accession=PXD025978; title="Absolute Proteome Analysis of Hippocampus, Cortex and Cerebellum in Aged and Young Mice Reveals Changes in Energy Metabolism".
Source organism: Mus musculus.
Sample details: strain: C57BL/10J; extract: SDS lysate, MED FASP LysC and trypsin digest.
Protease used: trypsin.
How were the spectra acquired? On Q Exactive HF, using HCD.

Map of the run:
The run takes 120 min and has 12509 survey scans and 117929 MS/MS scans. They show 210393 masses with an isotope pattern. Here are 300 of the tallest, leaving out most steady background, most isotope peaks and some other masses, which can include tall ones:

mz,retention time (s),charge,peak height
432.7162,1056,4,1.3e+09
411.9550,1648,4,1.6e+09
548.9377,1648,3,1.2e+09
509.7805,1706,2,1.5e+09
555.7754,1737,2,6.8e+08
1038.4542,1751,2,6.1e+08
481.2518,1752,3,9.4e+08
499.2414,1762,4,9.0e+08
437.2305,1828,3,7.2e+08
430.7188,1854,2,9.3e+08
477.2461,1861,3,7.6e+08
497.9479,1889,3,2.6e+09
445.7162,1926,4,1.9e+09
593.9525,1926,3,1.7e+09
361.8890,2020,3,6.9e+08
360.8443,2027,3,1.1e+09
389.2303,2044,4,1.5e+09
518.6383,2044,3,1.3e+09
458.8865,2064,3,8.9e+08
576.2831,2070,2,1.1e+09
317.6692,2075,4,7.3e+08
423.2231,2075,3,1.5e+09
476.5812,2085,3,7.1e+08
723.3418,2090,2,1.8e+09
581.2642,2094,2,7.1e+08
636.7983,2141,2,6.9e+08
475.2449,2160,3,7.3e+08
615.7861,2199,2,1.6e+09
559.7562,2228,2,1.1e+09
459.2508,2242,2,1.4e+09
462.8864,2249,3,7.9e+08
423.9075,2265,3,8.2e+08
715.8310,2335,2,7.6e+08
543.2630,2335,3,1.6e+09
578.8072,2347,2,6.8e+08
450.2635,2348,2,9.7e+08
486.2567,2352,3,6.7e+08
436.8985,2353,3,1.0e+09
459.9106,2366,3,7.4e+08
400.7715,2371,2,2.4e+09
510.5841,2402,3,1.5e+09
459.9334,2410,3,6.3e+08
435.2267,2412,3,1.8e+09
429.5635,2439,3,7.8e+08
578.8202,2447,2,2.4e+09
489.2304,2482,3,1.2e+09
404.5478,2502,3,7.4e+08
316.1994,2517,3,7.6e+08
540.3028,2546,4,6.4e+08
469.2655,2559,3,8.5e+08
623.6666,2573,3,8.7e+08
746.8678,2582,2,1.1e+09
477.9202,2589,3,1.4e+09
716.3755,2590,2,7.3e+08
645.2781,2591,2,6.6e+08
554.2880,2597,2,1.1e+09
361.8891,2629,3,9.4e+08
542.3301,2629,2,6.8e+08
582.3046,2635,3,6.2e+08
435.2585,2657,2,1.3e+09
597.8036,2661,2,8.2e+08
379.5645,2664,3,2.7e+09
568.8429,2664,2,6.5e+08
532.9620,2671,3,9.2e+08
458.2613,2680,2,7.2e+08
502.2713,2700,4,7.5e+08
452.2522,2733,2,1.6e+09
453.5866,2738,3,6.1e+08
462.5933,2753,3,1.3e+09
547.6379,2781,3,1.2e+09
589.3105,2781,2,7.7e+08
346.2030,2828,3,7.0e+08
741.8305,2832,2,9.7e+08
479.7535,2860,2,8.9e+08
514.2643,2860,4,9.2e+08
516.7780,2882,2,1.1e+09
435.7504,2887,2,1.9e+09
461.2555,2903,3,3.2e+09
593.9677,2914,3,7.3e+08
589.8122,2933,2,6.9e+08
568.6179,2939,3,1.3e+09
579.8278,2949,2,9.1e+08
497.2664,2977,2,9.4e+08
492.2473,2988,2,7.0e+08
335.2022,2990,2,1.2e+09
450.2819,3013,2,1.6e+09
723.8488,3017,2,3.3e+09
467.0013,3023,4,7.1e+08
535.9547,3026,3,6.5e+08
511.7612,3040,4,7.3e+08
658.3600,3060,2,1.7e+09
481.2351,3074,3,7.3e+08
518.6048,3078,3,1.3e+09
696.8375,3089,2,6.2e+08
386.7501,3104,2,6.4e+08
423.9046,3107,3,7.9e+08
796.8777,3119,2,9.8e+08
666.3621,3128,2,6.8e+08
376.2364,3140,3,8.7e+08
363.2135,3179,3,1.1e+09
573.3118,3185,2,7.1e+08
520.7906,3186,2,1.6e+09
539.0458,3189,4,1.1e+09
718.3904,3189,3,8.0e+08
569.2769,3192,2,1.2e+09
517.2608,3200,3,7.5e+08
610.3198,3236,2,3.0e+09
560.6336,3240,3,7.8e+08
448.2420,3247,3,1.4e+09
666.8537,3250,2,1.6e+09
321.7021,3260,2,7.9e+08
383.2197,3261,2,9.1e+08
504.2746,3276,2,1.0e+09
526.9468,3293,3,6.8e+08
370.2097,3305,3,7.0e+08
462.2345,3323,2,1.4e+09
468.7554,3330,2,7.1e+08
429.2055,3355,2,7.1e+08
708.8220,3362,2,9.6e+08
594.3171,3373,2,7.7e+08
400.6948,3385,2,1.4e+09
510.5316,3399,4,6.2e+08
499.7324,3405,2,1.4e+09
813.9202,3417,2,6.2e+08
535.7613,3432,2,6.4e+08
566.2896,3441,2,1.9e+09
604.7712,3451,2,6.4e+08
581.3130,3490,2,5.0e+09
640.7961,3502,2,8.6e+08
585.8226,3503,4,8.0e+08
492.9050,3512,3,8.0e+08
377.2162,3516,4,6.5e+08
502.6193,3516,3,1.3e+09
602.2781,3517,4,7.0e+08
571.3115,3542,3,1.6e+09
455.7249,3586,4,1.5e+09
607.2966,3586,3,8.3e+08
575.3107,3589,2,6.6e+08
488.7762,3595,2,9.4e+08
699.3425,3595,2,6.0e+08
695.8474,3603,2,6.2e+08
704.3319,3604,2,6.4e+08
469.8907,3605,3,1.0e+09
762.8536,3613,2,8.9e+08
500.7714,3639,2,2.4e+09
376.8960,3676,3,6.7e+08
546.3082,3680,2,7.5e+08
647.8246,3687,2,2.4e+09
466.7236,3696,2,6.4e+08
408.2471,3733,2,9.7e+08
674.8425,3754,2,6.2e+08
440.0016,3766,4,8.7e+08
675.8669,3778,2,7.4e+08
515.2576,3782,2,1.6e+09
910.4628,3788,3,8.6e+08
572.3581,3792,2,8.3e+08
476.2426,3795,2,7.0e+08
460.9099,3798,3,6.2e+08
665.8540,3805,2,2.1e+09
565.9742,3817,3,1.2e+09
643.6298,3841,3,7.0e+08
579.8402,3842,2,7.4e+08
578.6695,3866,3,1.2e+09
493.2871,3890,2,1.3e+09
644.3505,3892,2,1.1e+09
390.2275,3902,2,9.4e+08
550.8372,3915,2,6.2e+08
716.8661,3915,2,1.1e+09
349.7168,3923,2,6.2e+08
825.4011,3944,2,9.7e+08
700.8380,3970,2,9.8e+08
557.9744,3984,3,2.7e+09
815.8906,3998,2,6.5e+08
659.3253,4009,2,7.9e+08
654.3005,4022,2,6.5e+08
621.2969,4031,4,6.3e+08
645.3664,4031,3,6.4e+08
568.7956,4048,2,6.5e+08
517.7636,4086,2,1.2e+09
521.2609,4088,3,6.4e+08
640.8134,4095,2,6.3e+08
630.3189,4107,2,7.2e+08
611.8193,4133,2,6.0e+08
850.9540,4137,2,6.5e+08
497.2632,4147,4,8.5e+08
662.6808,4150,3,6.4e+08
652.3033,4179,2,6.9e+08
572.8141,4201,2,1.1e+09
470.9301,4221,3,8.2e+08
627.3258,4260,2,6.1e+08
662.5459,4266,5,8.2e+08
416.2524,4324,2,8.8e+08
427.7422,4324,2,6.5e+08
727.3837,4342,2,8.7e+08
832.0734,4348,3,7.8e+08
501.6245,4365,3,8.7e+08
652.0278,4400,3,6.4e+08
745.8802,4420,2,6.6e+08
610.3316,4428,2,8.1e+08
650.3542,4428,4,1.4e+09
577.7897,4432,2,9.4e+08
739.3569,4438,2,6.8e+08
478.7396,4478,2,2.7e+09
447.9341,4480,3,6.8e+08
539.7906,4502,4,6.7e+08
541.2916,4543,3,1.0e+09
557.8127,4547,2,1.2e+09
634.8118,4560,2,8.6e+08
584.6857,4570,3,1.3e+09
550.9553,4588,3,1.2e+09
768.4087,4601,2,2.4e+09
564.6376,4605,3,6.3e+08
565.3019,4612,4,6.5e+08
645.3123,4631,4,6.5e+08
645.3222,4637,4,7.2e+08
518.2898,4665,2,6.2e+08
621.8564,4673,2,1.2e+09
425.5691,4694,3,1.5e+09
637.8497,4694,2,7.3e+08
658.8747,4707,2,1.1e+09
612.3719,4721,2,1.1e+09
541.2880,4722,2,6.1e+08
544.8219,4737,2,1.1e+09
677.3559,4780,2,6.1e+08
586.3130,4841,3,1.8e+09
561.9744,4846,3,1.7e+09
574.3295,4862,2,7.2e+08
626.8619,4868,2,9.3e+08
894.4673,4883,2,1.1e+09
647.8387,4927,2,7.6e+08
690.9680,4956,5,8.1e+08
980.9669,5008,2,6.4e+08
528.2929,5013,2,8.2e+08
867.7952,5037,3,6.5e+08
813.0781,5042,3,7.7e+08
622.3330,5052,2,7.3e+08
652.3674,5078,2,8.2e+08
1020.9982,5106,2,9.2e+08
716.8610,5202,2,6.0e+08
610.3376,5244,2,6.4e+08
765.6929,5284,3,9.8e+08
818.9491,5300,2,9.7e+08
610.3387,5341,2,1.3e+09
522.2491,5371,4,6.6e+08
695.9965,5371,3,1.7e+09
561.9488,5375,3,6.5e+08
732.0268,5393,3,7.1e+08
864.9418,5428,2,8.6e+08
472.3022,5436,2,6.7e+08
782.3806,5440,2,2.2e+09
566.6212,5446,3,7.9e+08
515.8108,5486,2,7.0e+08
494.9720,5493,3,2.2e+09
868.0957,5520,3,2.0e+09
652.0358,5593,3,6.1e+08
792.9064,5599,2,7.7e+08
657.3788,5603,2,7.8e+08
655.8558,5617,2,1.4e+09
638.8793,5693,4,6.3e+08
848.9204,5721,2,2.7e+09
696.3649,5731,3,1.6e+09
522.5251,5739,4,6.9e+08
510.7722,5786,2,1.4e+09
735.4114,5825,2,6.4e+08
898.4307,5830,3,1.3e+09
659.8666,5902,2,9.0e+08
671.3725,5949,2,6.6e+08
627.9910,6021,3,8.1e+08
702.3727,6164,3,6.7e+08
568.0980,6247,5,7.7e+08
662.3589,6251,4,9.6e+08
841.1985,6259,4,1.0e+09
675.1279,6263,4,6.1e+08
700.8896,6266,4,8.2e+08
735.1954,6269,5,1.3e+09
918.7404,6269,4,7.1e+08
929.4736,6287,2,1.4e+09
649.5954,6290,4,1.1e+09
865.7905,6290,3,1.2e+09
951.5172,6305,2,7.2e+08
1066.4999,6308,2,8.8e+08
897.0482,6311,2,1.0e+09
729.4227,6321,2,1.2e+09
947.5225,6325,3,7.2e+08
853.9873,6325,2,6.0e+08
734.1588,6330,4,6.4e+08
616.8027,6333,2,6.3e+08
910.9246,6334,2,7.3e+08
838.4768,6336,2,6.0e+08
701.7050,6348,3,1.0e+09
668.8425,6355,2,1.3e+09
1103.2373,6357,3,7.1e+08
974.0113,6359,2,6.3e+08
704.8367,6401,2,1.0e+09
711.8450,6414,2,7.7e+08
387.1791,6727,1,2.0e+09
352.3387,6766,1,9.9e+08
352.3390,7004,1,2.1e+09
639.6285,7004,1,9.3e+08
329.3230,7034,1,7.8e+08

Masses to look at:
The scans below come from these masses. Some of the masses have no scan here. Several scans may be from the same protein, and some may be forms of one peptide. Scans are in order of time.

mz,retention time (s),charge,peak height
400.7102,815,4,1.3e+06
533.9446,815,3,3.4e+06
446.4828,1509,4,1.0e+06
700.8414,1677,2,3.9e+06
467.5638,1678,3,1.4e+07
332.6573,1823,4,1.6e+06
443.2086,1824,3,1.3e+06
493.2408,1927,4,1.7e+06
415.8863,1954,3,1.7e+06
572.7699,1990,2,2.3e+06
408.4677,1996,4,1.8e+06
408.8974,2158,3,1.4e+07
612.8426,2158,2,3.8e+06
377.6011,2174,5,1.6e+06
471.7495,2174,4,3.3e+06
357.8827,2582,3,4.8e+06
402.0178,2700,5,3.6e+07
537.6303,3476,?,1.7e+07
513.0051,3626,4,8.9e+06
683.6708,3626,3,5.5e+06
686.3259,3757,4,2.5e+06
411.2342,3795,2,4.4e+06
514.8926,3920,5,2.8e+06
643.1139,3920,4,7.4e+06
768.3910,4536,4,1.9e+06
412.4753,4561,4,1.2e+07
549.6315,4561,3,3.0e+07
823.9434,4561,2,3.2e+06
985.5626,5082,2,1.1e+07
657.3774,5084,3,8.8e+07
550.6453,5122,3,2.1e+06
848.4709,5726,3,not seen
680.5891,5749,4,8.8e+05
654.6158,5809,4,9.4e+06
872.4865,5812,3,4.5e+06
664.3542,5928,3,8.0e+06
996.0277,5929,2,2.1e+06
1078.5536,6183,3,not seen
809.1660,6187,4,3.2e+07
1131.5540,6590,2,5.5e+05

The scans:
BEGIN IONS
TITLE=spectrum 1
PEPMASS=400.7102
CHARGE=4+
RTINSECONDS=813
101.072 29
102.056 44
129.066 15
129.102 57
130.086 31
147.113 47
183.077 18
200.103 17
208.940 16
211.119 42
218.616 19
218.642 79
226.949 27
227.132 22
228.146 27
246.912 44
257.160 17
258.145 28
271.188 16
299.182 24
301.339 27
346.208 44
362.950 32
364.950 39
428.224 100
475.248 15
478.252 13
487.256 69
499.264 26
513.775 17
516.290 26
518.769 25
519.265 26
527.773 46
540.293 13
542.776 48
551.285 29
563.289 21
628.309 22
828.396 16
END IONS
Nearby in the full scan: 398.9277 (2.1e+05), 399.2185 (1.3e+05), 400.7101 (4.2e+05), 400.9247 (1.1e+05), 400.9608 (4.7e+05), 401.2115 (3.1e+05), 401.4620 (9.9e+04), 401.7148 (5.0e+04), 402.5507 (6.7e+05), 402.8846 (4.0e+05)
Peaks accounted for: 147.113 y1 +K, 346.208 y3 +AQ, 475.248 y4 +E, 487.256 y9++, 551.285 y10++ +Q, 228.146 b2 +AR, 299.182 b3 +A, 428.224 b4 +E, 499.264 b5 +A, 527.773 b10++, 563.289 b11++ +A, 129.102 y1-H2O, 130.086 y1-NH3, 257.160 y2-H2O, 258.145 y2-NH3, 478.252 y9-H2O++, 542.776 y10-NH3++, 211.119 b2-NH3, 518.769 b10-H2O++, 271.188 a3, 200.103 AQ internal, 101.072 immonium Q, 102.056 immonium E
Candidate sequences:
- ARAEAQARAEAEAQK	99%

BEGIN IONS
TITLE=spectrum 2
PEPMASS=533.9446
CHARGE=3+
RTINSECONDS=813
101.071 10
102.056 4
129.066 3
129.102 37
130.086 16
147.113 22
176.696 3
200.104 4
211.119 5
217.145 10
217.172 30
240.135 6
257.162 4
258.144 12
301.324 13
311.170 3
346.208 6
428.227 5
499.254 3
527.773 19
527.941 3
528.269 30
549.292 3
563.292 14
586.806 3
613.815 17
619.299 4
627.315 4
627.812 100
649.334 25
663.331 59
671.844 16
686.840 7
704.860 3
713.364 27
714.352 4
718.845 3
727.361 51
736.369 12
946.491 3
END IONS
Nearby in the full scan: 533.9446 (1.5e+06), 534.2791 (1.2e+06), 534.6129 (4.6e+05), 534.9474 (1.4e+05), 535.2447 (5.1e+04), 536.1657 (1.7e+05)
Same neutral mass as scan 1, in a different charge state and at about the same time. The peaks in common include that scan's b4, b10++, b11++, y1 and y3.
Peaks accounted for: 147.113 y1 +K, 346.208 y3 +AQ, 586.806 y11++, 686.840 y13++ +AE, 428.227 b4, 627.315 b6 +AQ, 527.773 b10++, 563.292 b11++ +A, 627.812 b12++ +E, 663.331 b13++ +A, 727.361 b14++ +Q, 129.102 y1-H2O, 130.086 y1-NH3, 257.162 y2-H2O, 258.144 y2-NH3, 211.119 b2-NH3, 619.299 b12-NH3++, 718.845 b14-NH3++, 527.941 precursor-H2O+++, 528.269 precursor-NH3+++, 200.104 AQ internal, 101.071 immonium Q, 102.056 immonium E
Candidate sequences:
- ARAEAQARAEAEAQK	99%

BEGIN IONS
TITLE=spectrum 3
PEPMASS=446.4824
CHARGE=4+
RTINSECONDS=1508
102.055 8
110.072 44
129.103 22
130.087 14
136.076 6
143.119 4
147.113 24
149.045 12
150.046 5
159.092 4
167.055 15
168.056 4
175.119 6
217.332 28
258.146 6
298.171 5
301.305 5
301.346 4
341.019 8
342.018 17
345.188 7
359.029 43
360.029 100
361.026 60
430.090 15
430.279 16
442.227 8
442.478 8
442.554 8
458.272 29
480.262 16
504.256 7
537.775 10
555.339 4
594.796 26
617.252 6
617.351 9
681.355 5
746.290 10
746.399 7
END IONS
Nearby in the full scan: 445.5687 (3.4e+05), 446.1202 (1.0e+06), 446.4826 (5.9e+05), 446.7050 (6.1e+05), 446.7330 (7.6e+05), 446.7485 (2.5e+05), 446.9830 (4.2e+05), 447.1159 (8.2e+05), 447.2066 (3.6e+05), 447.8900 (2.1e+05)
Peaks accounted for: 175.119 y1 +R, 480.262 y7++, 537.775 y8++ +D, 594.796 y9++ +N, 442.554 y10+++ +H, 345.188 b3 +RTS, 458.272 b4 +L, 298.171 b5++ +H, 555.339 y4-NH3, 430.279 a4, 110.072 immonium H, 159.092 immonium W
Candidate sequences:
- RTSLHNDNSWIRQR	99%

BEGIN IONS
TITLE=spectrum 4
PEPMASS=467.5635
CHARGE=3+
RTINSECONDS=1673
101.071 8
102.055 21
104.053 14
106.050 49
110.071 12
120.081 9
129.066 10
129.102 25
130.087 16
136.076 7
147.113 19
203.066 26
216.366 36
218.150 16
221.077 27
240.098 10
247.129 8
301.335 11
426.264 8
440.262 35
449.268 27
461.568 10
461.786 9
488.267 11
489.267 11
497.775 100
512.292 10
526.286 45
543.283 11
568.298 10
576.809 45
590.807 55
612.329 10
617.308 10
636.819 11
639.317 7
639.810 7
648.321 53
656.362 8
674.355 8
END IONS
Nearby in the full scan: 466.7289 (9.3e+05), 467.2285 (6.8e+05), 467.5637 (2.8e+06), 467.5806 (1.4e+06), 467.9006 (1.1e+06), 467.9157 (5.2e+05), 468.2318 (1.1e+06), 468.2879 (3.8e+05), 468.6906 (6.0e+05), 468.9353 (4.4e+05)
Peaks accounted for: 106.050 y1 +S, 221.077 y2 +D, 440.262 b8++, 497.775 b9++ +N(deam), 526.286 b10++ +G, 590.807 b11++ +E, 648.321 b12++ +D, 203.066 y2-H2O, 489.267 b9-NH3++, 639.317 b12-H2O++, 639.810 b12-NH3++, 102.055 immonium E
Candidate sequences:
- RLIRGPGEN(deam)GEDS	90%

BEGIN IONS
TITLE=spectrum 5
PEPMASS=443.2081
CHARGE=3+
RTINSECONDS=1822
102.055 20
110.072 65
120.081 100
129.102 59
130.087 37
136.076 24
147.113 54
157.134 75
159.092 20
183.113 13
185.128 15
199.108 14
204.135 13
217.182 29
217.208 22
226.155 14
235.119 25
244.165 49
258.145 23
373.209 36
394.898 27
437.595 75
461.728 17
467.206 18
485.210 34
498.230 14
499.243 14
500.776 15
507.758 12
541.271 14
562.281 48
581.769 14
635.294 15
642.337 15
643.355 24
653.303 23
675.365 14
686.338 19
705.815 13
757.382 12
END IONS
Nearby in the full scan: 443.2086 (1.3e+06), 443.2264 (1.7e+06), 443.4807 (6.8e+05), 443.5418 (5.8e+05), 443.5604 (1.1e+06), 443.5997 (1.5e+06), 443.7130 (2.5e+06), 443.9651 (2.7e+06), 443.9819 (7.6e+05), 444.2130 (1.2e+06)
Peaks accounted for: 147.113 y1 +K, 686.338 y5, 461.728 y7++ +HV, 129.102 y1-H2O, 130.087 y1-NH3, 581.769 y9-H2O++, 102.055 immonium E, 110.072 immonium H, 120.081 immonium F, 159.092 immonium W
Candidate sequences:
- FEEHVESHWK	90%

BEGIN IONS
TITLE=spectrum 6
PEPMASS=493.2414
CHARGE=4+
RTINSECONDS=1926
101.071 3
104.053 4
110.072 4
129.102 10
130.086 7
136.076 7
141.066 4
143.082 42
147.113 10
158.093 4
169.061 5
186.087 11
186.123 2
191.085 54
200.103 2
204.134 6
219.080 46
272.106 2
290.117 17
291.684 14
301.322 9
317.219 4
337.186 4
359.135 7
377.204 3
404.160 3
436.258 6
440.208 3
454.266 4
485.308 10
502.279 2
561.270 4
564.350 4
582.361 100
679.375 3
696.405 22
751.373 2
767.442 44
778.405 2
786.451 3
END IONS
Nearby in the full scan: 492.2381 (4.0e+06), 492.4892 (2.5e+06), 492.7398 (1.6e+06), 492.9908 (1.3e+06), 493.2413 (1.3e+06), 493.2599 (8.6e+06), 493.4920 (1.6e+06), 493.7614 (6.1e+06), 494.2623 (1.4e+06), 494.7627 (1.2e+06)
Peaks accounted for: 147.113 y1 +K, 377.204 y3 +TE, 200.103 b2 +AQ, 440.208 b7++, 561.270 b9++ +LE, 129.102 y1-H2O, 130.086 y1-NH3, 101.071 immonium Q, 110.072 immonium H
Candidate sequences:
- AQHEREQLECQLQTEK	85%
- something else	15%

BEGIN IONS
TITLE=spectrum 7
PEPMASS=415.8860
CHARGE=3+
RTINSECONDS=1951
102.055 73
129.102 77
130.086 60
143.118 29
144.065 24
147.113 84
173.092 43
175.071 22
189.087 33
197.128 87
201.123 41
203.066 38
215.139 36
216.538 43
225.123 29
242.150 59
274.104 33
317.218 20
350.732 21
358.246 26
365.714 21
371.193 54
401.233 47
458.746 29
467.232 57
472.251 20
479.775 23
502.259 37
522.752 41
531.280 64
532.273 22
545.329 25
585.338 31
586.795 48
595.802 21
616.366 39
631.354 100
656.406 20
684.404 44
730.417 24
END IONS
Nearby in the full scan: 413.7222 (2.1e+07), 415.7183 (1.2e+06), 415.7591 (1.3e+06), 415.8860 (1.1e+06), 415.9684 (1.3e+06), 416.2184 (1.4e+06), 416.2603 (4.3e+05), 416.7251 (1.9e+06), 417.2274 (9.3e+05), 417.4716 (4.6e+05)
Peaks accounted for: 147.113 y1 +K, 631.354 y5, 730.417 y6 +V, 365.714 y6++, 401.233 y7++ +A, 458.746 y8++ +D, 502.259 y9++ +S, 129.102 y1-H2O, 130.086 y1-NH3, 225.123 b2-H2O, 102.055 a1, 215.139 a2, 274.104 SDA internal
Candidate sequences:
- ELSDAVNVRDK	99%

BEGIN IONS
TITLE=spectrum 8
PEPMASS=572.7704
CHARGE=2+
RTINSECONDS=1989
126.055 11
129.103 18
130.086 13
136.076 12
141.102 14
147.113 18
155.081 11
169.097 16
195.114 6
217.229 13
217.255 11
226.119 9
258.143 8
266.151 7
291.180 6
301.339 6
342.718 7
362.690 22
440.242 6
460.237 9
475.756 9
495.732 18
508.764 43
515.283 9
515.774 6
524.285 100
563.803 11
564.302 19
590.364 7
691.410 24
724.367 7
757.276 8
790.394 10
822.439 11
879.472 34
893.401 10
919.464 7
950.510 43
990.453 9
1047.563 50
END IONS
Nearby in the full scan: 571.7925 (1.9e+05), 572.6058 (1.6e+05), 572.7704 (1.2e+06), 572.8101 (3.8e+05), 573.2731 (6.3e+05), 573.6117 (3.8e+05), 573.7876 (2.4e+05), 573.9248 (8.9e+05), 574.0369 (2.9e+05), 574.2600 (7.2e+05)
Peaks accounted for: 147.113 y1 +K, 790.394 y7, 893.401 y8 +C, 990.453 y9 +P, 495.732 y9++, 155.081 b2 +PG, 757.276 b8, 129.103 y1-H2O, 130.086 y1-NH3, 258.143 y2-NH3
Candidate sequences:
- PGPCSEADLQK	99%

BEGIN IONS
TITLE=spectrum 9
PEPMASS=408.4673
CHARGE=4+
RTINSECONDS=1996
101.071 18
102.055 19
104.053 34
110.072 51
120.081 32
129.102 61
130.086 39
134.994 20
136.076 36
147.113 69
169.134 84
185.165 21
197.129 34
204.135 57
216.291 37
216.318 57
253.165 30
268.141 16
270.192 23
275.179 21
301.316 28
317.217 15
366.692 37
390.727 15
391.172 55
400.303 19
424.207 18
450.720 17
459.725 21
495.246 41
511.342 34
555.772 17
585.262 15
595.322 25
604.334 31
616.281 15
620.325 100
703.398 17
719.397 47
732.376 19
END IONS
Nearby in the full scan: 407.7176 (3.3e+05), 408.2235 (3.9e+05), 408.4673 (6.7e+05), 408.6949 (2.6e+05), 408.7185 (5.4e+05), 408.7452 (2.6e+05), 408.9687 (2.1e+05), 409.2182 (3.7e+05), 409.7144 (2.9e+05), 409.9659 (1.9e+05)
Peaks accounted for: 147.113 y1 +K, 595.322 y4 +YRE, 732.376 y5 +H, 366.692 y5++, 424.207 y6++ +D, 459.725 y7++ +A, 495.246 y8++ +A, 270.192 b2 +LR, 511.342 b4 +LQ, 129.102 y1-H2O, 130.086 y1-NH3, 450.720 y7-H2O++, 616.281 y10-NH3++, 253.165 b2-NH3, 101.071 immonium Q, 102.055 immonium E, 104.053 immonium M, 110.072 immonium H, 136.076 immonium Y
Candidate sequences:
- LRLQMAADHYREK	99%

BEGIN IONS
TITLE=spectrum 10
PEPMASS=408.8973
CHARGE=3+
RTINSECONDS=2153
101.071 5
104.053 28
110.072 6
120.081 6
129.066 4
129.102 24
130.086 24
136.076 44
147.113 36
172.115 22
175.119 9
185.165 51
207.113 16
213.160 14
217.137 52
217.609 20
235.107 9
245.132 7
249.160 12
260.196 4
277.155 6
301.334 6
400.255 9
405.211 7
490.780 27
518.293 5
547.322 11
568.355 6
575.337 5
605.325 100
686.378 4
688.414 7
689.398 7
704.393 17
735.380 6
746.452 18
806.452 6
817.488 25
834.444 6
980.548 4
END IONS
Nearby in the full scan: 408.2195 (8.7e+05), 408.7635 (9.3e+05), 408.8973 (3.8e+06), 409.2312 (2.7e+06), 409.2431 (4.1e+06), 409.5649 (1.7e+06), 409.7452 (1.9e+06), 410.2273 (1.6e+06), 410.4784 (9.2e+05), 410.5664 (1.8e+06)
Peaks accounted for: 147.113 y1 +K, 746.452 y7, 817.488 y8 +A, 980.548 y9 +Y, 490.780 y9++, 547.322 y10++ +L, 245.132 b2 +ML, 129.102 y1-H2O, 130.086 y1-NH3, 400.255 y4-H2O, 217.137 a2, 207.113 YA-CO internal, 235.107 YA internal, 249.160 LY-CO internal, 277.155 LY internal, 104.053 immonium M, 136.076 immonium Y
Candidate sequences:
- MLYAATRATVK	99%

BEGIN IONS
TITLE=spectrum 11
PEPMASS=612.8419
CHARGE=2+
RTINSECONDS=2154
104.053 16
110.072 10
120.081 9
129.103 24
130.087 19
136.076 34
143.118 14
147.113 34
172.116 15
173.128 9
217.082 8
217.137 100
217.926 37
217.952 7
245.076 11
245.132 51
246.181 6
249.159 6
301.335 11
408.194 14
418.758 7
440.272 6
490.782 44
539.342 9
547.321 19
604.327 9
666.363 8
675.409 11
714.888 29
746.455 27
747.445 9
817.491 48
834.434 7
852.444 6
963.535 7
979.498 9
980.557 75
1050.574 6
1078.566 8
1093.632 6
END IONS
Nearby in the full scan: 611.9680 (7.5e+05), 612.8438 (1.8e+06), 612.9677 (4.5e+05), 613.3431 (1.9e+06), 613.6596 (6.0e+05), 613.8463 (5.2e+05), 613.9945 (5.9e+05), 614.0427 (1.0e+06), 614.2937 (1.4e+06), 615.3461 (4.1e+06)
The same neutral mass as scan 10, in a different charge state and at about the same time. The peaks in common include that scan's b2, y1, y7, y8, y9, y9++ and y10++.
Peaks accounted for: 147.113 y1 +K, 246.181 y2 +V, 675.409 y6, 746.455 y7 +A, 817.491 y8 +A, 980.557 y9 +Y, 490.782 y9++, 1093.632 y10 +L, 547.321 y10++, 245.132 b2 +ML, 408.194 b3 +Y, 979.498 b9, 1078.566 b10 +V, 129.103 y1-H2O, 130.087 y1-NH3, 963.535 y9-NH3, 217.137 a2, 1050.574 a10, 604.327 precursor-NH3++, 104.053 immonium M, 136.076 immonium Y
Candidate sequences:
- MLYAATRATVK	99%

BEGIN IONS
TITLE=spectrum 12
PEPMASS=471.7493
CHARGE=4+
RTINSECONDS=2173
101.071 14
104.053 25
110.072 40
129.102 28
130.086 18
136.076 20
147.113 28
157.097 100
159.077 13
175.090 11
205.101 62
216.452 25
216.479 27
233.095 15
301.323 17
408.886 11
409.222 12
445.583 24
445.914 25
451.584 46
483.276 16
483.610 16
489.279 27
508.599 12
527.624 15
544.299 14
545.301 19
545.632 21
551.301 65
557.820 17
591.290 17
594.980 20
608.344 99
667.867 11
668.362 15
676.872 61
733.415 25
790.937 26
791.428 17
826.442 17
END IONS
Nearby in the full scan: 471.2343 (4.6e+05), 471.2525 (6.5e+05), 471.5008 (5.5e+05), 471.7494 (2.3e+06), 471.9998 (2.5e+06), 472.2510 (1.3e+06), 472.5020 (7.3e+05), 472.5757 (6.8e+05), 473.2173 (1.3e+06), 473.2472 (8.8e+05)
Peaks accounted for: 147.113 y1 +K, 557.820 y9++, 608.344 y10++ +T, 676.872 y11++ +H, 451.584 y11+++, 733.415 y12++ +L, 489.279 y12+++, 527.624 y13+++ +D, 826.442 y14++ +A, 551.301 y14+++, 594.980 y15+++ +M, 233.095 b2 +TM, 129.102 y1-H2O, 130.086 y1-NH3, 667.867 y11-H2O++, 668.362 y11-NH3++, 205.101 a2, 104.053 immonium M, 110.072 immonium H
Candidate sequences:
- TMADLHTARLENERVK	99%

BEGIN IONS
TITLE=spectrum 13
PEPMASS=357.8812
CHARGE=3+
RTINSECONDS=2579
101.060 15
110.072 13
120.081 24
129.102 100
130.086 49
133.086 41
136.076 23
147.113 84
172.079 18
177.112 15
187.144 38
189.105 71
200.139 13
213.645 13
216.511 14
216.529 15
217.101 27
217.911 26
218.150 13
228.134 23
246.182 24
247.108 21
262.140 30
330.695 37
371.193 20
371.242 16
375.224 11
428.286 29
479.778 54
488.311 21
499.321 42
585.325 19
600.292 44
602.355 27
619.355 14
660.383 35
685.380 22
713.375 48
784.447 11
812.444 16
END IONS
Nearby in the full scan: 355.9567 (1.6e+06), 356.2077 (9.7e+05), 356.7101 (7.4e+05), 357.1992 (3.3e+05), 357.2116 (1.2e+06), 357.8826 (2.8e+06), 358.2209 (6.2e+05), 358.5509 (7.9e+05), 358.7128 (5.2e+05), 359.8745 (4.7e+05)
Peaks accounted for: 147.113 y1 +K, 246.182 y2 +V, 479.778 y8++, 371.242 b3 +LTR, 713.375 b6 +MPN, 129.102 y1-H2O, 130.086 y1-NH3, 187.144 a2, 685.380 a6
Candidate sequences:
- LTRMPNIVK	99%

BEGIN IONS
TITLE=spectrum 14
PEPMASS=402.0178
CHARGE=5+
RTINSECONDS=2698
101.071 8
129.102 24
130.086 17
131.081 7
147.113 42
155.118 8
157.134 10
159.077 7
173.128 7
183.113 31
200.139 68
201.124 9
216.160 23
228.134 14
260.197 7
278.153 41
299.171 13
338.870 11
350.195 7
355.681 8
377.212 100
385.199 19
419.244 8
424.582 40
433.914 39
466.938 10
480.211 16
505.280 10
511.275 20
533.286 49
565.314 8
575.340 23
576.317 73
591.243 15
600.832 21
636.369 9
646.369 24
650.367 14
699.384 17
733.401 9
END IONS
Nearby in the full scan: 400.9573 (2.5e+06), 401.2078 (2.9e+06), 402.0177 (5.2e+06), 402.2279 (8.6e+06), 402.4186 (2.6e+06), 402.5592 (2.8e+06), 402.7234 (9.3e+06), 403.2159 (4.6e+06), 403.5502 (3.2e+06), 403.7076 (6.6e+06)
Peaks accounted for: no ion series assigned
Candidate sequences: no peptide assigned

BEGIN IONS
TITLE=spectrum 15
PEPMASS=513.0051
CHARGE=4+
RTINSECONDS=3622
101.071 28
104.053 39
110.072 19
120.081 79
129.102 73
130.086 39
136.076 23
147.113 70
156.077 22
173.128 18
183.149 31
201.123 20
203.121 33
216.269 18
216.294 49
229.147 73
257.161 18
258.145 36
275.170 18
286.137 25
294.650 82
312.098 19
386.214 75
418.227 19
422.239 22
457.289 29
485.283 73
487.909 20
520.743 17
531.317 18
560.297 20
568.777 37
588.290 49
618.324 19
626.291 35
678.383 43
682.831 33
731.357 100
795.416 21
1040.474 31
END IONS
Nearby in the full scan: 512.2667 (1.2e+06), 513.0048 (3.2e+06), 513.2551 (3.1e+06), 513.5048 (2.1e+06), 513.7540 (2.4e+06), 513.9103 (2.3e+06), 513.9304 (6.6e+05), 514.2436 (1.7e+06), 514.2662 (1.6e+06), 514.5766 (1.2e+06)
Peaks accounted for: 147.113 y1 +K, 275.170 y2 +Q, 422.239 y3 +F, 568.777 y8++, 626.291 y9++ +D, 682.831 y10++ +L, 731.357 y11++ +P, 487.909 y11+++, 386.214 b3 +TRQ, 485.283 b4 +V, 588.290 b5 +C, 294.650 b5++, 129.102 y1-H2O, 130.086 y1-NH3, 257.161 y2-H2O, 258.145 y2-NH3, 286.137 b5-NH3++, 457.289 a4, 560.297 a5, 101.071 immonium Q, 120.081 immonium F
Candidate sequences:
- TRQVCPLDNREWEFQK	99%

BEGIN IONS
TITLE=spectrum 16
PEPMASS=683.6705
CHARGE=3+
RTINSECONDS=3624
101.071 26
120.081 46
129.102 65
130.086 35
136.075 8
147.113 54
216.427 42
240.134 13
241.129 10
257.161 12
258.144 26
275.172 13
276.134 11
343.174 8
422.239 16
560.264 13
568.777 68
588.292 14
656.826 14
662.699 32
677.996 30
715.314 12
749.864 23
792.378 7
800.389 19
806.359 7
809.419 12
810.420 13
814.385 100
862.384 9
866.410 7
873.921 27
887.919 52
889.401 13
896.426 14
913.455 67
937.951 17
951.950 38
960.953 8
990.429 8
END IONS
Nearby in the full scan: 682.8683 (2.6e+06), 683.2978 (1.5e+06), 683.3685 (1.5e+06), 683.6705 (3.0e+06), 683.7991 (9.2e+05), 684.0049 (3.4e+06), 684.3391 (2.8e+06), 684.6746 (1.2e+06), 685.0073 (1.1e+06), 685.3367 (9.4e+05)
The same neutral mass as scan 15, at another charge and at about the same time. Recurring here: scan 15's b5, y1, y2, y3 and y8++.
Peaks accounted for: 147.113 y1 +K, 275.172 y2 +Q, 422.239 y3 +F, 866.410 y6 +EWE, 568.777 y8++ +NR, 896.426 y14++, 588.292 b5, 343.174 b6++ +P, 913.455 b8 +LD, 656.826 b11++ +NRE, 749.864 b12++ +W, 814.385 b13++ +E, 887.919 b14++ +F, 951.950 b15++ +Q, 129.102 y1-H2O, 130.086 y1-NH3, 257.161 y2-H2O, 258.144 y2-NH3, 560.264 y8-NH3++, 241.129 b2-NH3, 677.996 precursor-NH3+++, 276.134 FQ internal, 101.071 immonium Q, 120.081 immonium F
Candidate sequences:
- TRQVCPLDNREWEFQK	99%

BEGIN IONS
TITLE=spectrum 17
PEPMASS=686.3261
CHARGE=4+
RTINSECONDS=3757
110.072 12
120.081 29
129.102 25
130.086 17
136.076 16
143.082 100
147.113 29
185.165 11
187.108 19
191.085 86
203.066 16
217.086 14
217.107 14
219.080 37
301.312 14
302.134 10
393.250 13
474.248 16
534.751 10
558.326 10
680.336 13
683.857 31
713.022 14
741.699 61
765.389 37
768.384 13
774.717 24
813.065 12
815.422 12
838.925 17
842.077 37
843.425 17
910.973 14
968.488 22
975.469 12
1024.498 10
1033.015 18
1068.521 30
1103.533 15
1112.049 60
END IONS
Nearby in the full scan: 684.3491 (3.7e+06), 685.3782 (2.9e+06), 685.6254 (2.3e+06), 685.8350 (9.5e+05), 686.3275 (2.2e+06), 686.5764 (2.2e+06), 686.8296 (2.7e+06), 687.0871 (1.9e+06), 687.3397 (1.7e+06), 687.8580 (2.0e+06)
Peaks accounted for: 147.113 y1 +K, 683.857 y10++, 910.973 y14++, 968.488 y15++ +D, 1033.015 y16++ +E, 1068.521 y17++ +A, 1112.049 y18++ +S, 741.699 y18+++, 774.717 y19+++ +V, 813.065 y20+++ +D, 842.077 y21+++ +S, 219.080 b2 +SM, 129.102 y1-H2O, 130.086 y1-NH3, 1024.498 y16-NH3++, 1103.533 y18-NH3++, 191.085 a2, 187.108 VS internal, 203.066 SD internal, 302.134 SDV internal, 136.076 immonium Y
Candidate sequences:
- SMSDVSAEDVQNLRQVRYEEMQK	90%

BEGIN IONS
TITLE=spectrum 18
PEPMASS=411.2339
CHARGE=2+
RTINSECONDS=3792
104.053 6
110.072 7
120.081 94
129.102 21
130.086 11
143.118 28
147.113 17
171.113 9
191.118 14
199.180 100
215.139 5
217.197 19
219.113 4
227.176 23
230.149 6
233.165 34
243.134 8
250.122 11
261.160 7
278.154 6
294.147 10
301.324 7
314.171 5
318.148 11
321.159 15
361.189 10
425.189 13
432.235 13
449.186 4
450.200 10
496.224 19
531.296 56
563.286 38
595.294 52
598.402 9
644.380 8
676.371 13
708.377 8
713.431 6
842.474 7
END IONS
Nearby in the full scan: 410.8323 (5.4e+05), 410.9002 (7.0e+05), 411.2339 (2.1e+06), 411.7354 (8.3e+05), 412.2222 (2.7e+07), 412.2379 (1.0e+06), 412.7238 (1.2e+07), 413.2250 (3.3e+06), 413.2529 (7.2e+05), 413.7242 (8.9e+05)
Peaks accounted for: 147.113 y1 +K, 294.147 y2 +M(ox), 425.189 y3 +M, 496.224 y4 +A, 595.294 y5 +V, 708.377 y6 +I, 227.176 b2 +LI, 129.102 y1-H2O, 130.086 y1-NH3, 230.149 y2-CH4SO, 361.189 y3-CH4SO, 531.296 y5-CH4SO, 644.380 y6-CH4SO, 199.180 a2, 449.186 VAMM(ox) internal, 104.053 immonium M
Candidate sequences:
- LIVAMM(ox)K	55%
- LIVAM(ox)MK	45%

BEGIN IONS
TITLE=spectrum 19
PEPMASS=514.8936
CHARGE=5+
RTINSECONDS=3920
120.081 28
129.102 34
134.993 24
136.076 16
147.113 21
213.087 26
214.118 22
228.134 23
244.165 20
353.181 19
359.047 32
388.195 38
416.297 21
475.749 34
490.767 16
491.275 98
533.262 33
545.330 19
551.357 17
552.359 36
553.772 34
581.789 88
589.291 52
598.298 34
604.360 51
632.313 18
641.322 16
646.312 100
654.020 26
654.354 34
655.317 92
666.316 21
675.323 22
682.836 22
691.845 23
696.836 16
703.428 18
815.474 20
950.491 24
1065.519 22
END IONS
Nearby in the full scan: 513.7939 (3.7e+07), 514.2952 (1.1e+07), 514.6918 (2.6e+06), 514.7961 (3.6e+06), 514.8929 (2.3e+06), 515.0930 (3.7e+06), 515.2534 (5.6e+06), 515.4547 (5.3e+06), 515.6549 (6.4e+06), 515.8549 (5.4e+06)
Peaks accounted for: 147.113 y1 +K, 416.297 y3 +IR, 490.767 y8++, 654.020 y19+++, 129.102 a2, 654.354 y19+++ 13C
Candidate sequences:
- GVINIIPGSGGVAGQRLSQHPDIRK as its M+1 isotope	25%
- SPGLLSPTFRPGIPSSQTVPPPLPK	15%
- something else	60%

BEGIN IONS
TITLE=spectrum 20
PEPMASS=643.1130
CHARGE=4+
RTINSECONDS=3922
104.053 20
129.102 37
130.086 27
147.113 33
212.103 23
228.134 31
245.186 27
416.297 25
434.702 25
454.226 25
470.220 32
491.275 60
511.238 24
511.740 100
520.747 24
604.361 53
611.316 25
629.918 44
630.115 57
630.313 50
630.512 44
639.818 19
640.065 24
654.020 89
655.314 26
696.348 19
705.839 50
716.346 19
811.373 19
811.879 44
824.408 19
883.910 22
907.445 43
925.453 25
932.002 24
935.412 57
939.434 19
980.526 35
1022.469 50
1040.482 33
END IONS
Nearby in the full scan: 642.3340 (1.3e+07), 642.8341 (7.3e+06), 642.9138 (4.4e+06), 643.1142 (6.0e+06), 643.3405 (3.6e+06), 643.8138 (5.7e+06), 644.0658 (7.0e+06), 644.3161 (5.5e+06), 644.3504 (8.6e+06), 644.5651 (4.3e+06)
Peaks accounted for: 147.113 y1 +K, 416.297 y3 +IR, 980.526 y8, 932.002 y18++, 654.020 y19+++ +P, 130.086 y1-NH3, 129.102 a2
Candidate sequences:
- GVINIIPGSGGVAGQRLSQHPDIRK	60%
- something else	40%

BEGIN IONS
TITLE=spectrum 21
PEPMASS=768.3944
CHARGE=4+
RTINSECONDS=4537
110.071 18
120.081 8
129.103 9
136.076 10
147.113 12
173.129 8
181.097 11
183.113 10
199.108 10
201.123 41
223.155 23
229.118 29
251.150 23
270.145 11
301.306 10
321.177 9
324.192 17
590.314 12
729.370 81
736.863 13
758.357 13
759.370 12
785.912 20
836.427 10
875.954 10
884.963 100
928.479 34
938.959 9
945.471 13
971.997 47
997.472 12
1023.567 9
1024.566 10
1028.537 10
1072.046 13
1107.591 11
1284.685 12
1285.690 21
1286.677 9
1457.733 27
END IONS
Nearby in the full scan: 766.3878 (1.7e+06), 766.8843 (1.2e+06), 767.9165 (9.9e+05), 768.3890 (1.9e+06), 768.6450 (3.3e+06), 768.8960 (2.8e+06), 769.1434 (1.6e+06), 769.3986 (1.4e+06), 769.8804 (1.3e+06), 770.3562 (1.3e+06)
Peaks accounted for: 147.113 y1 +K, 321.177 y3 +SS, 324.192 y6++ +RAV, 1457.733 y14, 729.370 y14++, 785.912 y15++ +L, 884.963 y17++ +PT, 590.314 y17+++, 971.997 y19++ +SS, 1028.537 y20++ +L, 1072.046 y21++ +S, 229.118 b2 +EV, 758.357 b7, 129.103 y1-H2O, 875.954 y17-H2O++, 201.123 a2, 181.097 PT-H2O internal, 199.108 PT internal, 110.071 immonium H
Candidate sequences:
- EVIATEDVASLSSPTLPSSSLSHDRAVSSK	90%

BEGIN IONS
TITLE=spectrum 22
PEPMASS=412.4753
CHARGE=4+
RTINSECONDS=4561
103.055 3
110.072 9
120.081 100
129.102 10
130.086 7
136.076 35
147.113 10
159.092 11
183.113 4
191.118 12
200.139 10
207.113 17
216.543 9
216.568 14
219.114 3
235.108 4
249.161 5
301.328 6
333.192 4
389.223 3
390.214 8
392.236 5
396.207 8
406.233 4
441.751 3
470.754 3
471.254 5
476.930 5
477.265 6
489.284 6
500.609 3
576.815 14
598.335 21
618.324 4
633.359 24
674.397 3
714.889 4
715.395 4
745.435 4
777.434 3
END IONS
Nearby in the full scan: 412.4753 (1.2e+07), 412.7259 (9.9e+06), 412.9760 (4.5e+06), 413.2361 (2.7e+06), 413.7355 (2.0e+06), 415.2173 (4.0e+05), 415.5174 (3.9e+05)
Peaks accounted for: 147.113 y1 +K, 333.192 y2 +W, 390.214 y3 +G, 489.284 y4 +V, 618.324 y5 +E, 576.815 y10++, 633.359 y11++ +L, 714.889 y12++ +Y, 476.930 y12+++, 500.609 y13+++ +A, 219.114 b2 +FA, 129.102 y1-H2O, 130.086 y1-NH3, 191.118 a2, 207.113 AY-CO internal, 235.108 AY internal, 110.072 immonium H, 120.081 immonium F, 136.076 immonium Y, 159.092 immonium W, 477.265 y12+++ 13C, 715.395 y12++ 13C
Candidate sequences:
- FAYLGRLAHEVGWK	99%

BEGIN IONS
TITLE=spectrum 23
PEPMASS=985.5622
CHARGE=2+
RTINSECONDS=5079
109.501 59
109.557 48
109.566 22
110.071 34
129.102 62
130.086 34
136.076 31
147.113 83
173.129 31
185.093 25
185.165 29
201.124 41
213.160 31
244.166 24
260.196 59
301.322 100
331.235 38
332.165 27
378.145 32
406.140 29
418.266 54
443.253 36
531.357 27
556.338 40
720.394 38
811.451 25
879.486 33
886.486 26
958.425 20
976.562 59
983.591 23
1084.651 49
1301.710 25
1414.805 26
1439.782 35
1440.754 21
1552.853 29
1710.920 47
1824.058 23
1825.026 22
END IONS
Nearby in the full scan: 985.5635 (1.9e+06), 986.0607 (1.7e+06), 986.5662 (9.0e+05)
Peaks accounted for: 147.113 y1 +K, 260.196 y2 +I, 331.235 y3 +A, 418.266 y4 +S, 531.357 y5 +L, 886.486 y8 +PEE, 1301.710 y12, 1414.805 y13 +I, 879.486 y16++ +TEI, 213.160 b2 +VL, 443.253 b4 +TE, 556.338 b5 +I, 983.591 b9, 1084.651 b10 +T, 1439.782 b13 +PEE, 720.394 b13++, 1552.853 b14 +L, 1710.920 b16 +SA, 129.102 y1-H2O, 130.086 y1-NH3, 811.451 b15-H2O++, 185.165 a2, 976.562 precursor-H2O++, 173.129 LS-CO internal, 201.124 LS internal
Candidate sequences:
- VLTEIIASRTPEELSAIK	99%

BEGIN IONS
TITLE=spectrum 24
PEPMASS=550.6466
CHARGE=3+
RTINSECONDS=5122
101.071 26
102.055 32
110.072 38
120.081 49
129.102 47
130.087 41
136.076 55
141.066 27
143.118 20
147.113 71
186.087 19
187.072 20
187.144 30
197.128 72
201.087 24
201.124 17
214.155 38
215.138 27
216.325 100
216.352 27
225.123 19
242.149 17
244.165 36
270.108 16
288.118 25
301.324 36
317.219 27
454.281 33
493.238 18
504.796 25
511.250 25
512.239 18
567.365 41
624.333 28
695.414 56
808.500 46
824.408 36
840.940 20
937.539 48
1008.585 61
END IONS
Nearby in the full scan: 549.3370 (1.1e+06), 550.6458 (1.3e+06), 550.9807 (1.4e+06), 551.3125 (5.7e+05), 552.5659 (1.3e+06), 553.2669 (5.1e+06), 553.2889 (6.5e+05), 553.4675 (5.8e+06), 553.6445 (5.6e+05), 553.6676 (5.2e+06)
Peaks accounted for: 147.113 y1 +K, 317.219 y3 +AV, 454.281 y4 +H, 567.365 y5 +L, 695.414 y6 +Q, 808.500 y7 +L, 937.539 y8 +E, 1008.585 y9 +A, 504.796 y9++, 242.149 b2 +QL, 129.102 y1-H2O, 130.087 y1-NH3, 225.123 b2-NH3, 511.250 b5-H2O, 512.239 b5-NH3, 624.333 b6-H2O, 824.408 b8-H2O, 101.071 a1, 214.155 a2, 187.072 AD internal, 187.144 TL-CO internal, 197.128 TL-H2O internal, 201.087 AE internal, 215.138 TL internal, 270.108 ADT-H2O internal, 288.118 ADT internal, 102.055 immonium E, 110.072 immonium H
Candidate sequences:
- QLADTLAELQLHAVK	99%

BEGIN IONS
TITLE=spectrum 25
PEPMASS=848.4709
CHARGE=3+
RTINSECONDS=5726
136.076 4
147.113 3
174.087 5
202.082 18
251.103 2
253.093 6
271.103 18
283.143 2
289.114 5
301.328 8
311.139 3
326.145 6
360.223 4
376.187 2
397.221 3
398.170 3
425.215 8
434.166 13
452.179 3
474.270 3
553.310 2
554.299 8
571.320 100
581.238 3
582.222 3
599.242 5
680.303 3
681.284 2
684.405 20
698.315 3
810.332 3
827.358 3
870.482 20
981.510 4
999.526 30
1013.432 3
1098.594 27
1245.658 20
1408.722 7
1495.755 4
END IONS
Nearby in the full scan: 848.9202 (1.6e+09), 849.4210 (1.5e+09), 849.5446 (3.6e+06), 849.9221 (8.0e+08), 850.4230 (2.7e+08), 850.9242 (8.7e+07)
Peaks accounted for: no ion series assigned
Candidate sequences: unknown
Seems to contain ions of: NSSYFVEWIPNNVK [z=2] - 147.113 y1, 202.082 b2, 289.114 b3, 360.223 y3, 452.179 b4, 474.270 y4, 571.320 y5, 599.242 b5, 684.405 y6, 698.315 b6, 827.358 b7, 870.482 y7, 999.526 y8, 1013.432 b8, 1098.594 y9, 1245.658 y10, 1408.722 y11, 1495.755 y12

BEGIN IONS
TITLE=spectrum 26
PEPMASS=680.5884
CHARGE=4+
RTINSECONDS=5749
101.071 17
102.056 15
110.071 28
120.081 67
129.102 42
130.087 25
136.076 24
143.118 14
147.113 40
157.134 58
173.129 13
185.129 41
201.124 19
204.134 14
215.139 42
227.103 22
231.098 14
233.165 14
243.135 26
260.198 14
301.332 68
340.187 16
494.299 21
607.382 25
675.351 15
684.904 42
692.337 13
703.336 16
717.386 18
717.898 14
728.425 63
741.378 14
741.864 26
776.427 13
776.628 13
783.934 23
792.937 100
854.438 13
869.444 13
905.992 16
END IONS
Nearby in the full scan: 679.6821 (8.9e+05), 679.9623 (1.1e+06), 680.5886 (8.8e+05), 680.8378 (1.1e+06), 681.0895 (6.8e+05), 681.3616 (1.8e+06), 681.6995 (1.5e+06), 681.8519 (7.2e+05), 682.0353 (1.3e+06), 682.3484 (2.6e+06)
Peaks accounted for: no ion series assigned
Candidate sequences: none found

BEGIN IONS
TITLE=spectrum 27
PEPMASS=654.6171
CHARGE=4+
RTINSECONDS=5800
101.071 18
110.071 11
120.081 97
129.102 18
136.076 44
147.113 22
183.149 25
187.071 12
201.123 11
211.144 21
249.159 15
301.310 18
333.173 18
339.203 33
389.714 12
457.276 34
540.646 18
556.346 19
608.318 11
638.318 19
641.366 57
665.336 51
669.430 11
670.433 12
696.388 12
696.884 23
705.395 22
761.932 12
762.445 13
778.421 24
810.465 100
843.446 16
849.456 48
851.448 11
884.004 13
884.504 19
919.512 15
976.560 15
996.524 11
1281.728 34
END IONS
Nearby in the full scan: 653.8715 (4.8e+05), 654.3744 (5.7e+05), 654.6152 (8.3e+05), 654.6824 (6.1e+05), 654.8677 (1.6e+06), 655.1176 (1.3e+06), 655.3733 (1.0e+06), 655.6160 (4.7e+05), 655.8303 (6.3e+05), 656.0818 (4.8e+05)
Peaks accounted for: 147.113 y1 +K, 1281.728 y11, 641.366 y11++, 705.395 y12++ +Q, 761.932 y13++ +L, 810.465 y14++ +P, 540.646 y14+++, 884.004 y15++ +F, 919.512 y16++ +A, 608.318 b5, 665.336 b6 +G, 333.173 b6++, 778.421 b7 +L, 389.714 b7++, 849.456 b8 +A, 996.524 b9 +F, 129.102 y1-H2O, 696.388 y12-H2O++, 696.884 y12-NH3++, 183.149 PL-CO internal, 211.144 PL internal, 339.203 PLQ internal, 101.071 immonium Q, 110.071 immonium H, 120.081 immonium F, 884.504 y15++ 13C
Candidate sequences:
- HQTLQGLAFPLQPEAQRALQQLK	90%

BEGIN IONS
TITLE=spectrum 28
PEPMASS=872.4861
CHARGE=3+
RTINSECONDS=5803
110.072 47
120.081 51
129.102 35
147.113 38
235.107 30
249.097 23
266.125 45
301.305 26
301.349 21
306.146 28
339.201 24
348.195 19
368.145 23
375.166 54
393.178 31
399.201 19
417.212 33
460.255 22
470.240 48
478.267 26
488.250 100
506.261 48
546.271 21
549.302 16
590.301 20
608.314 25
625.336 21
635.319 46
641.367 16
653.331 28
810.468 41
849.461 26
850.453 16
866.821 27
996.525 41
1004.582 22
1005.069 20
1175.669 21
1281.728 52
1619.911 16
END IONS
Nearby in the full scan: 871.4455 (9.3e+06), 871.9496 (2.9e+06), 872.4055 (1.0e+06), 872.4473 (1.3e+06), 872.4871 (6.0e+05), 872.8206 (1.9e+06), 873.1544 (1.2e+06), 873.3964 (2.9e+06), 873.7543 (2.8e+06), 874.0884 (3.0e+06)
Same neutral mass as scan 27, in a different charge state and at about the same time. Shared peaks include that scan's b5, b8, b9, y1, y11, y11++ and y14++.
Peaks accounted for: 147.113 y1 +K, 1281.728 y11, 641.367 y11++, 1619.911 y14 +PLQ, 810.468 y14++, 1004.582 y18++, 1175.669 y21++ +TLQ, 266.125 b2 +HQ, 608.314 b5 +TLQ, 849.461 b8 +GLA, 996.525 b9 +F, 129.102 y1-H2O, 249.097 b2-NH3, 590.301 b5-H2O, 866.821 precursor-NH3+++, 339.201 PLQ internal, 110.072 immonium H, 120.081 immonium F
Candidate sequences:
- HQTLQGLAFPLQPEAQRALQQLK	90%

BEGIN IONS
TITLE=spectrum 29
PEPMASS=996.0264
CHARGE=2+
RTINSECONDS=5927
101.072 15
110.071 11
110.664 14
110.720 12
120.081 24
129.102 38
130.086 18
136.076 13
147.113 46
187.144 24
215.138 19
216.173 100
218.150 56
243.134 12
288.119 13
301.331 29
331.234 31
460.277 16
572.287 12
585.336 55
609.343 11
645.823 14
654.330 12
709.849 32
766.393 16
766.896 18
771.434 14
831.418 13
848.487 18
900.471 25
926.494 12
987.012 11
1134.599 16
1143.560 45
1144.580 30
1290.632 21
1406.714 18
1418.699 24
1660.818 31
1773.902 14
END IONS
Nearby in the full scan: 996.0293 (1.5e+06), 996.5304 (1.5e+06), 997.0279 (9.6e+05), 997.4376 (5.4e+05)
Peaks accounted for: 147.113 y1 +K, 218.150 y2 +A, 331.234 y3 +I, 460.277 y4 +E, 848.487 y7 +FQL, 1406.714 y12, 585.336 b5, 771.434 b7 +SV, 900.471 b8 +E, 1143.560 b10 +QD, 572.287 b10++, 1290.632 b11 +F, 645.823 b11++, 1418.699 b12 +Q, 709.849 b12++, 766.393 b13++ +L, 1660.818 b14 +E, 1773.902 b15 +I, 129.102 y1-H2O, 130.086 y1-NH3, 987.012 precursor-H2O++, 215.138 LE-CO internal, 243.134 LE internal, 101.072 immonium Q, 120.081 immonium F, 766.896 b13++ 13C
Candidate sequences:
- SRLLDSVEQDFQLEIAK	99%

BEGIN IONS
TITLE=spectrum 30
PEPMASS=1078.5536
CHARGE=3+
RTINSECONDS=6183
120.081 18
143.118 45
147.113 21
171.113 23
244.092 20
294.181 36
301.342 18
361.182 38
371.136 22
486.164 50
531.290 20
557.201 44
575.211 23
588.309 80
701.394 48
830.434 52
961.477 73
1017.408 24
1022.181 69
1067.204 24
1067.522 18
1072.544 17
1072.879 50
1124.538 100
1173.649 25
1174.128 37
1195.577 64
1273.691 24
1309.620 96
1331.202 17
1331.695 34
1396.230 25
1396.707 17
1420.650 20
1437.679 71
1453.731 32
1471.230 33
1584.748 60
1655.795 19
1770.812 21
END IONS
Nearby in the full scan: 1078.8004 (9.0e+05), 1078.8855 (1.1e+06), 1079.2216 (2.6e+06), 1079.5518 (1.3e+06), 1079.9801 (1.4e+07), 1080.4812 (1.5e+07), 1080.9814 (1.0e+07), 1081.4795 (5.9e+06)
Peaks accounted for: 147.113 y1 +K, 294.181 y2 +F, 1273.691 y22++, 1331.202 y23++ +D, 171.113 b2 +GL, 143.118 a2, 1072.544 precursor-H2O+++, 1072.879 precursor-NH3+++, 120.081 immonium F, 1331.695 y23++ 13C
Candidate sequences:
- GLGTDEDSILNLLTSRSNAQRQEIAQEFK	60%
- something else	40%

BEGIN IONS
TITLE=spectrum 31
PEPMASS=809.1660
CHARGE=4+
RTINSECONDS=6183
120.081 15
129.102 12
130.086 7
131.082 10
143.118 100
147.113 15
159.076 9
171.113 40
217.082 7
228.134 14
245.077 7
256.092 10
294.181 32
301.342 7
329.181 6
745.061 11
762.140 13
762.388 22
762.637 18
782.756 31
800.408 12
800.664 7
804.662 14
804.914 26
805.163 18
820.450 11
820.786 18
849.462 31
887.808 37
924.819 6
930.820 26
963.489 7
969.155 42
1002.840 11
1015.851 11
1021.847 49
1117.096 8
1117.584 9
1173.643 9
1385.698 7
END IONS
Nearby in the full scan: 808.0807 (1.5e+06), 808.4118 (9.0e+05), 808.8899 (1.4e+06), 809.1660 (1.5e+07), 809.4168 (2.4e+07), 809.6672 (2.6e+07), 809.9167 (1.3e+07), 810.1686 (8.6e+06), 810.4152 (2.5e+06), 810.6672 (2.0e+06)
Peaks accounted for: 147.113 y1 +K, 294.181 y2 +F, 1117.096 y19++, 745.061 y19+++, 1173.643 y20++ +L, 782.756 y20+++, 820.450 y21+++ +I, 849.462 y22+++ +S, 887.808 y23+++ +D, 930.820 y24+++ +E, 969.155 y25+++ +D, 1002.840 y26+++ +T, 1021.847 y27+++ +G, 171.113 b2 +GL, 228.134 b3 +G, 329.181 b4 +T, 129.102 y1-H2O, 130.086 y1-NH3, 143.118 a2, 804.662 precursor-H2O++++, 804.914 precursor-NH3++++, 131.082 GT-CO internal, 159.076 GT internal, 217.082 TD internal, 245.077 DE internal, 120.081 immonium F, 805.163 precursor-NH3++++ 13C, 820.786 y21+++ 13C
Candidate sequences:
- GLGTDEDSILNLLTSRSNAQRQEIAQEFK	90%

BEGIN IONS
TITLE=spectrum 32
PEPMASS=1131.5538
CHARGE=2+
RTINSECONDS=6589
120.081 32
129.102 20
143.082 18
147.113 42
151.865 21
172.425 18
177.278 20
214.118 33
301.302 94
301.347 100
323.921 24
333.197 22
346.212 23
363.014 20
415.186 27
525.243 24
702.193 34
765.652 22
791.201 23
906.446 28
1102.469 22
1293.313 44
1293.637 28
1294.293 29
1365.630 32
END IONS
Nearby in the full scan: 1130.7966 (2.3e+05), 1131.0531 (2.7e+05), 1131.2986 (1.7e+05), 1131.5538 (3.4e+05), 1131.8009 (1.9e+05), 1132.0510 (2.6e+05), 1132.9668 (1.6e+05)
Peaks accounted for: no ion series assigned
Candidate sequences: none found

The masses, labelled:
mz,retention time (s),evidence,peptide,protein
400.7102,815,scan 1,ARAEAQARAEAEAQK,Lmo7
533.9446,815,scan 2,ARAEAQARAEAEAQK,Lmo7
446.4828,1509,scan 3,RTSLHNDNSWIRQR,Lmo7
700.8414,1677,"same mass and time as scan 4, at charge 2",RLIRGPGEN(deam)GEDS,Twf2
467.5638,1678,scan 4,RLIRGPGEN(deam)GEDS,Twf2
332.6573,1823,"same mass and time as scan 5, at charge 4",FEEHVESHWK,Tax1bp1
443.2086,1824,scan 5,FEEHVESHWK,Tax1bp1
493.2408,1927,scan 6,AQHEREQLECQLQTEK,Tax1bp1
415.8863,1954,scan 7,ELSDAVNVRDK,Tax1bp1
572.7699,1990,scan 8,PGPCSEADLQK,Lmo7
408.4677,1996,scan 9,LRLQMAADHYREK,Tax1bp1
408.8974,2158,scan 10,MLYAATRATVK,Twf2
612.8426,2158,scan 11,MLYAATRATVK,Twf2
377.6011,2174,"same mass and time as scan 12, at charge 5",TMADLHTARLENERVK,Tax1bp1
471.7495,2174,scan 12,TMADLHTARLENERVK,Tax1bp1
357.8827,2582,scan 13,LTRMPNIVK,Lmo7
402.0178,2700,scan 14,not assigned,-
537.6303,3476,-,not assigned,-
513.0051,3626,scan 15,TRQVCPLDNREWEFQK,Rbx1
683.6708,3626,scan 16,TRQVCPLDNREWEFQK,Rbx1
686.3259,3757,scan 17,SMSDVSAEDVQNLRQVRYEEMQK,Lmo7
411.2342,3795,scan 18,LIVAMM(ox)K (site uncertain),Anxa5
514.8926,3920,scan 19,GVINIIPGSGGVAGQRLSQHPDIRK as its M+1 isotope (only a guess),"Aldh1l2, if the peptide is right"
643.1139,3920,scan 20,GVINIIPGSGGVAGQRLSQHPDIRK (uncertain),"Aldh1l2, if the peptide is right"
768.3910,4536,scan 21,EVIATEDVASLSSPTLPSSSLSHDRAVSSK,Lmo7
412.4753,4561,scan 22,FAYLGRLAHEVGWK,Rpl13a
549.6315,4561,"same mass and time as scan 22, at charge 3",FAYLGRLAHEVGWK,Rpl13a
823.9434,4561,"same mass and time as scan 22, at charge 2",FAYLGRLAHEVGWK,Rpl13a
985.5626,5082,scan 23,VLTEIIASRTPEELSAIK,Anxa5
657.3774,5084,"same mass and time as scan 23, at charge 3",VLTEIIASRTPEELSAIK,Anxa5
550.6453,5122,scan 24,QLADTLAELQLHAVK,Tax1bp1
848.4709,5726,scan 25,not assigned,-
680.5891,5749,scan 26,not assigned,-
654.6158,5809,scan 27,HQTLQGLAFPLQPEAQRALQQLK,Twf2
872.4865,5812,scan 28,HQTLQGLAFPLQPEAQRALQQLK,Twf2
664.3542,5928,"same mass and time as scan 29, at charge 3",SRLLDSVEQDFQLEIAK,Twf2
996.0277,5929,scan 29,SRLLDSVEQDFQLEIAK,Twf2
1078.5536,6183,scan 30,GLGTDEDSILNLLTSRSNAQRQEIAQEFK (uncertain),"Anxa5, if the peptide is right"
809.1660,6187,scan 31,GLGTDEDSILNLLTSRSNAQRQEIAQEFK,Anxa5
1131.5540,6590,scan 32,not assigned,-

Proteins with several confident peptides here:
- Scans 1, 2, 3, 8, 13, 17 and 21: 6 peptides of LIM domain only 7 (Lmo7, A0AAQ4VMW3). These scans cover residues 338-346, 609-619, 652-674, 970-999, 1395-1409 and 1514-1527 of its 1713 residues.
- Scans 4, 10, 11, 27, 28 and 29: 4 peptides of Twinfilin-2 (Twf2, Q9Z0P5). These scans cover residues 99-109, 172-194, 277-293 and 337-349 of its 349 residues.
- Scans 5, 6, 7, 9, 12 and 24: 6 peptides of Tax1-binding protein 1 homolog (Tax1bp1, Q3UKC1). These scans cover residues 262-277, 376-402, 404-418, 440-452 and 771-780 of its 814 residues.
- Scans 18, 23 and 31: 3 peptides of Annexin A5 (Anxa5, P48036). These scans cover residues 28-56, 78-84 and 107-124 of its 319 residues. Scan 30 may belong here too.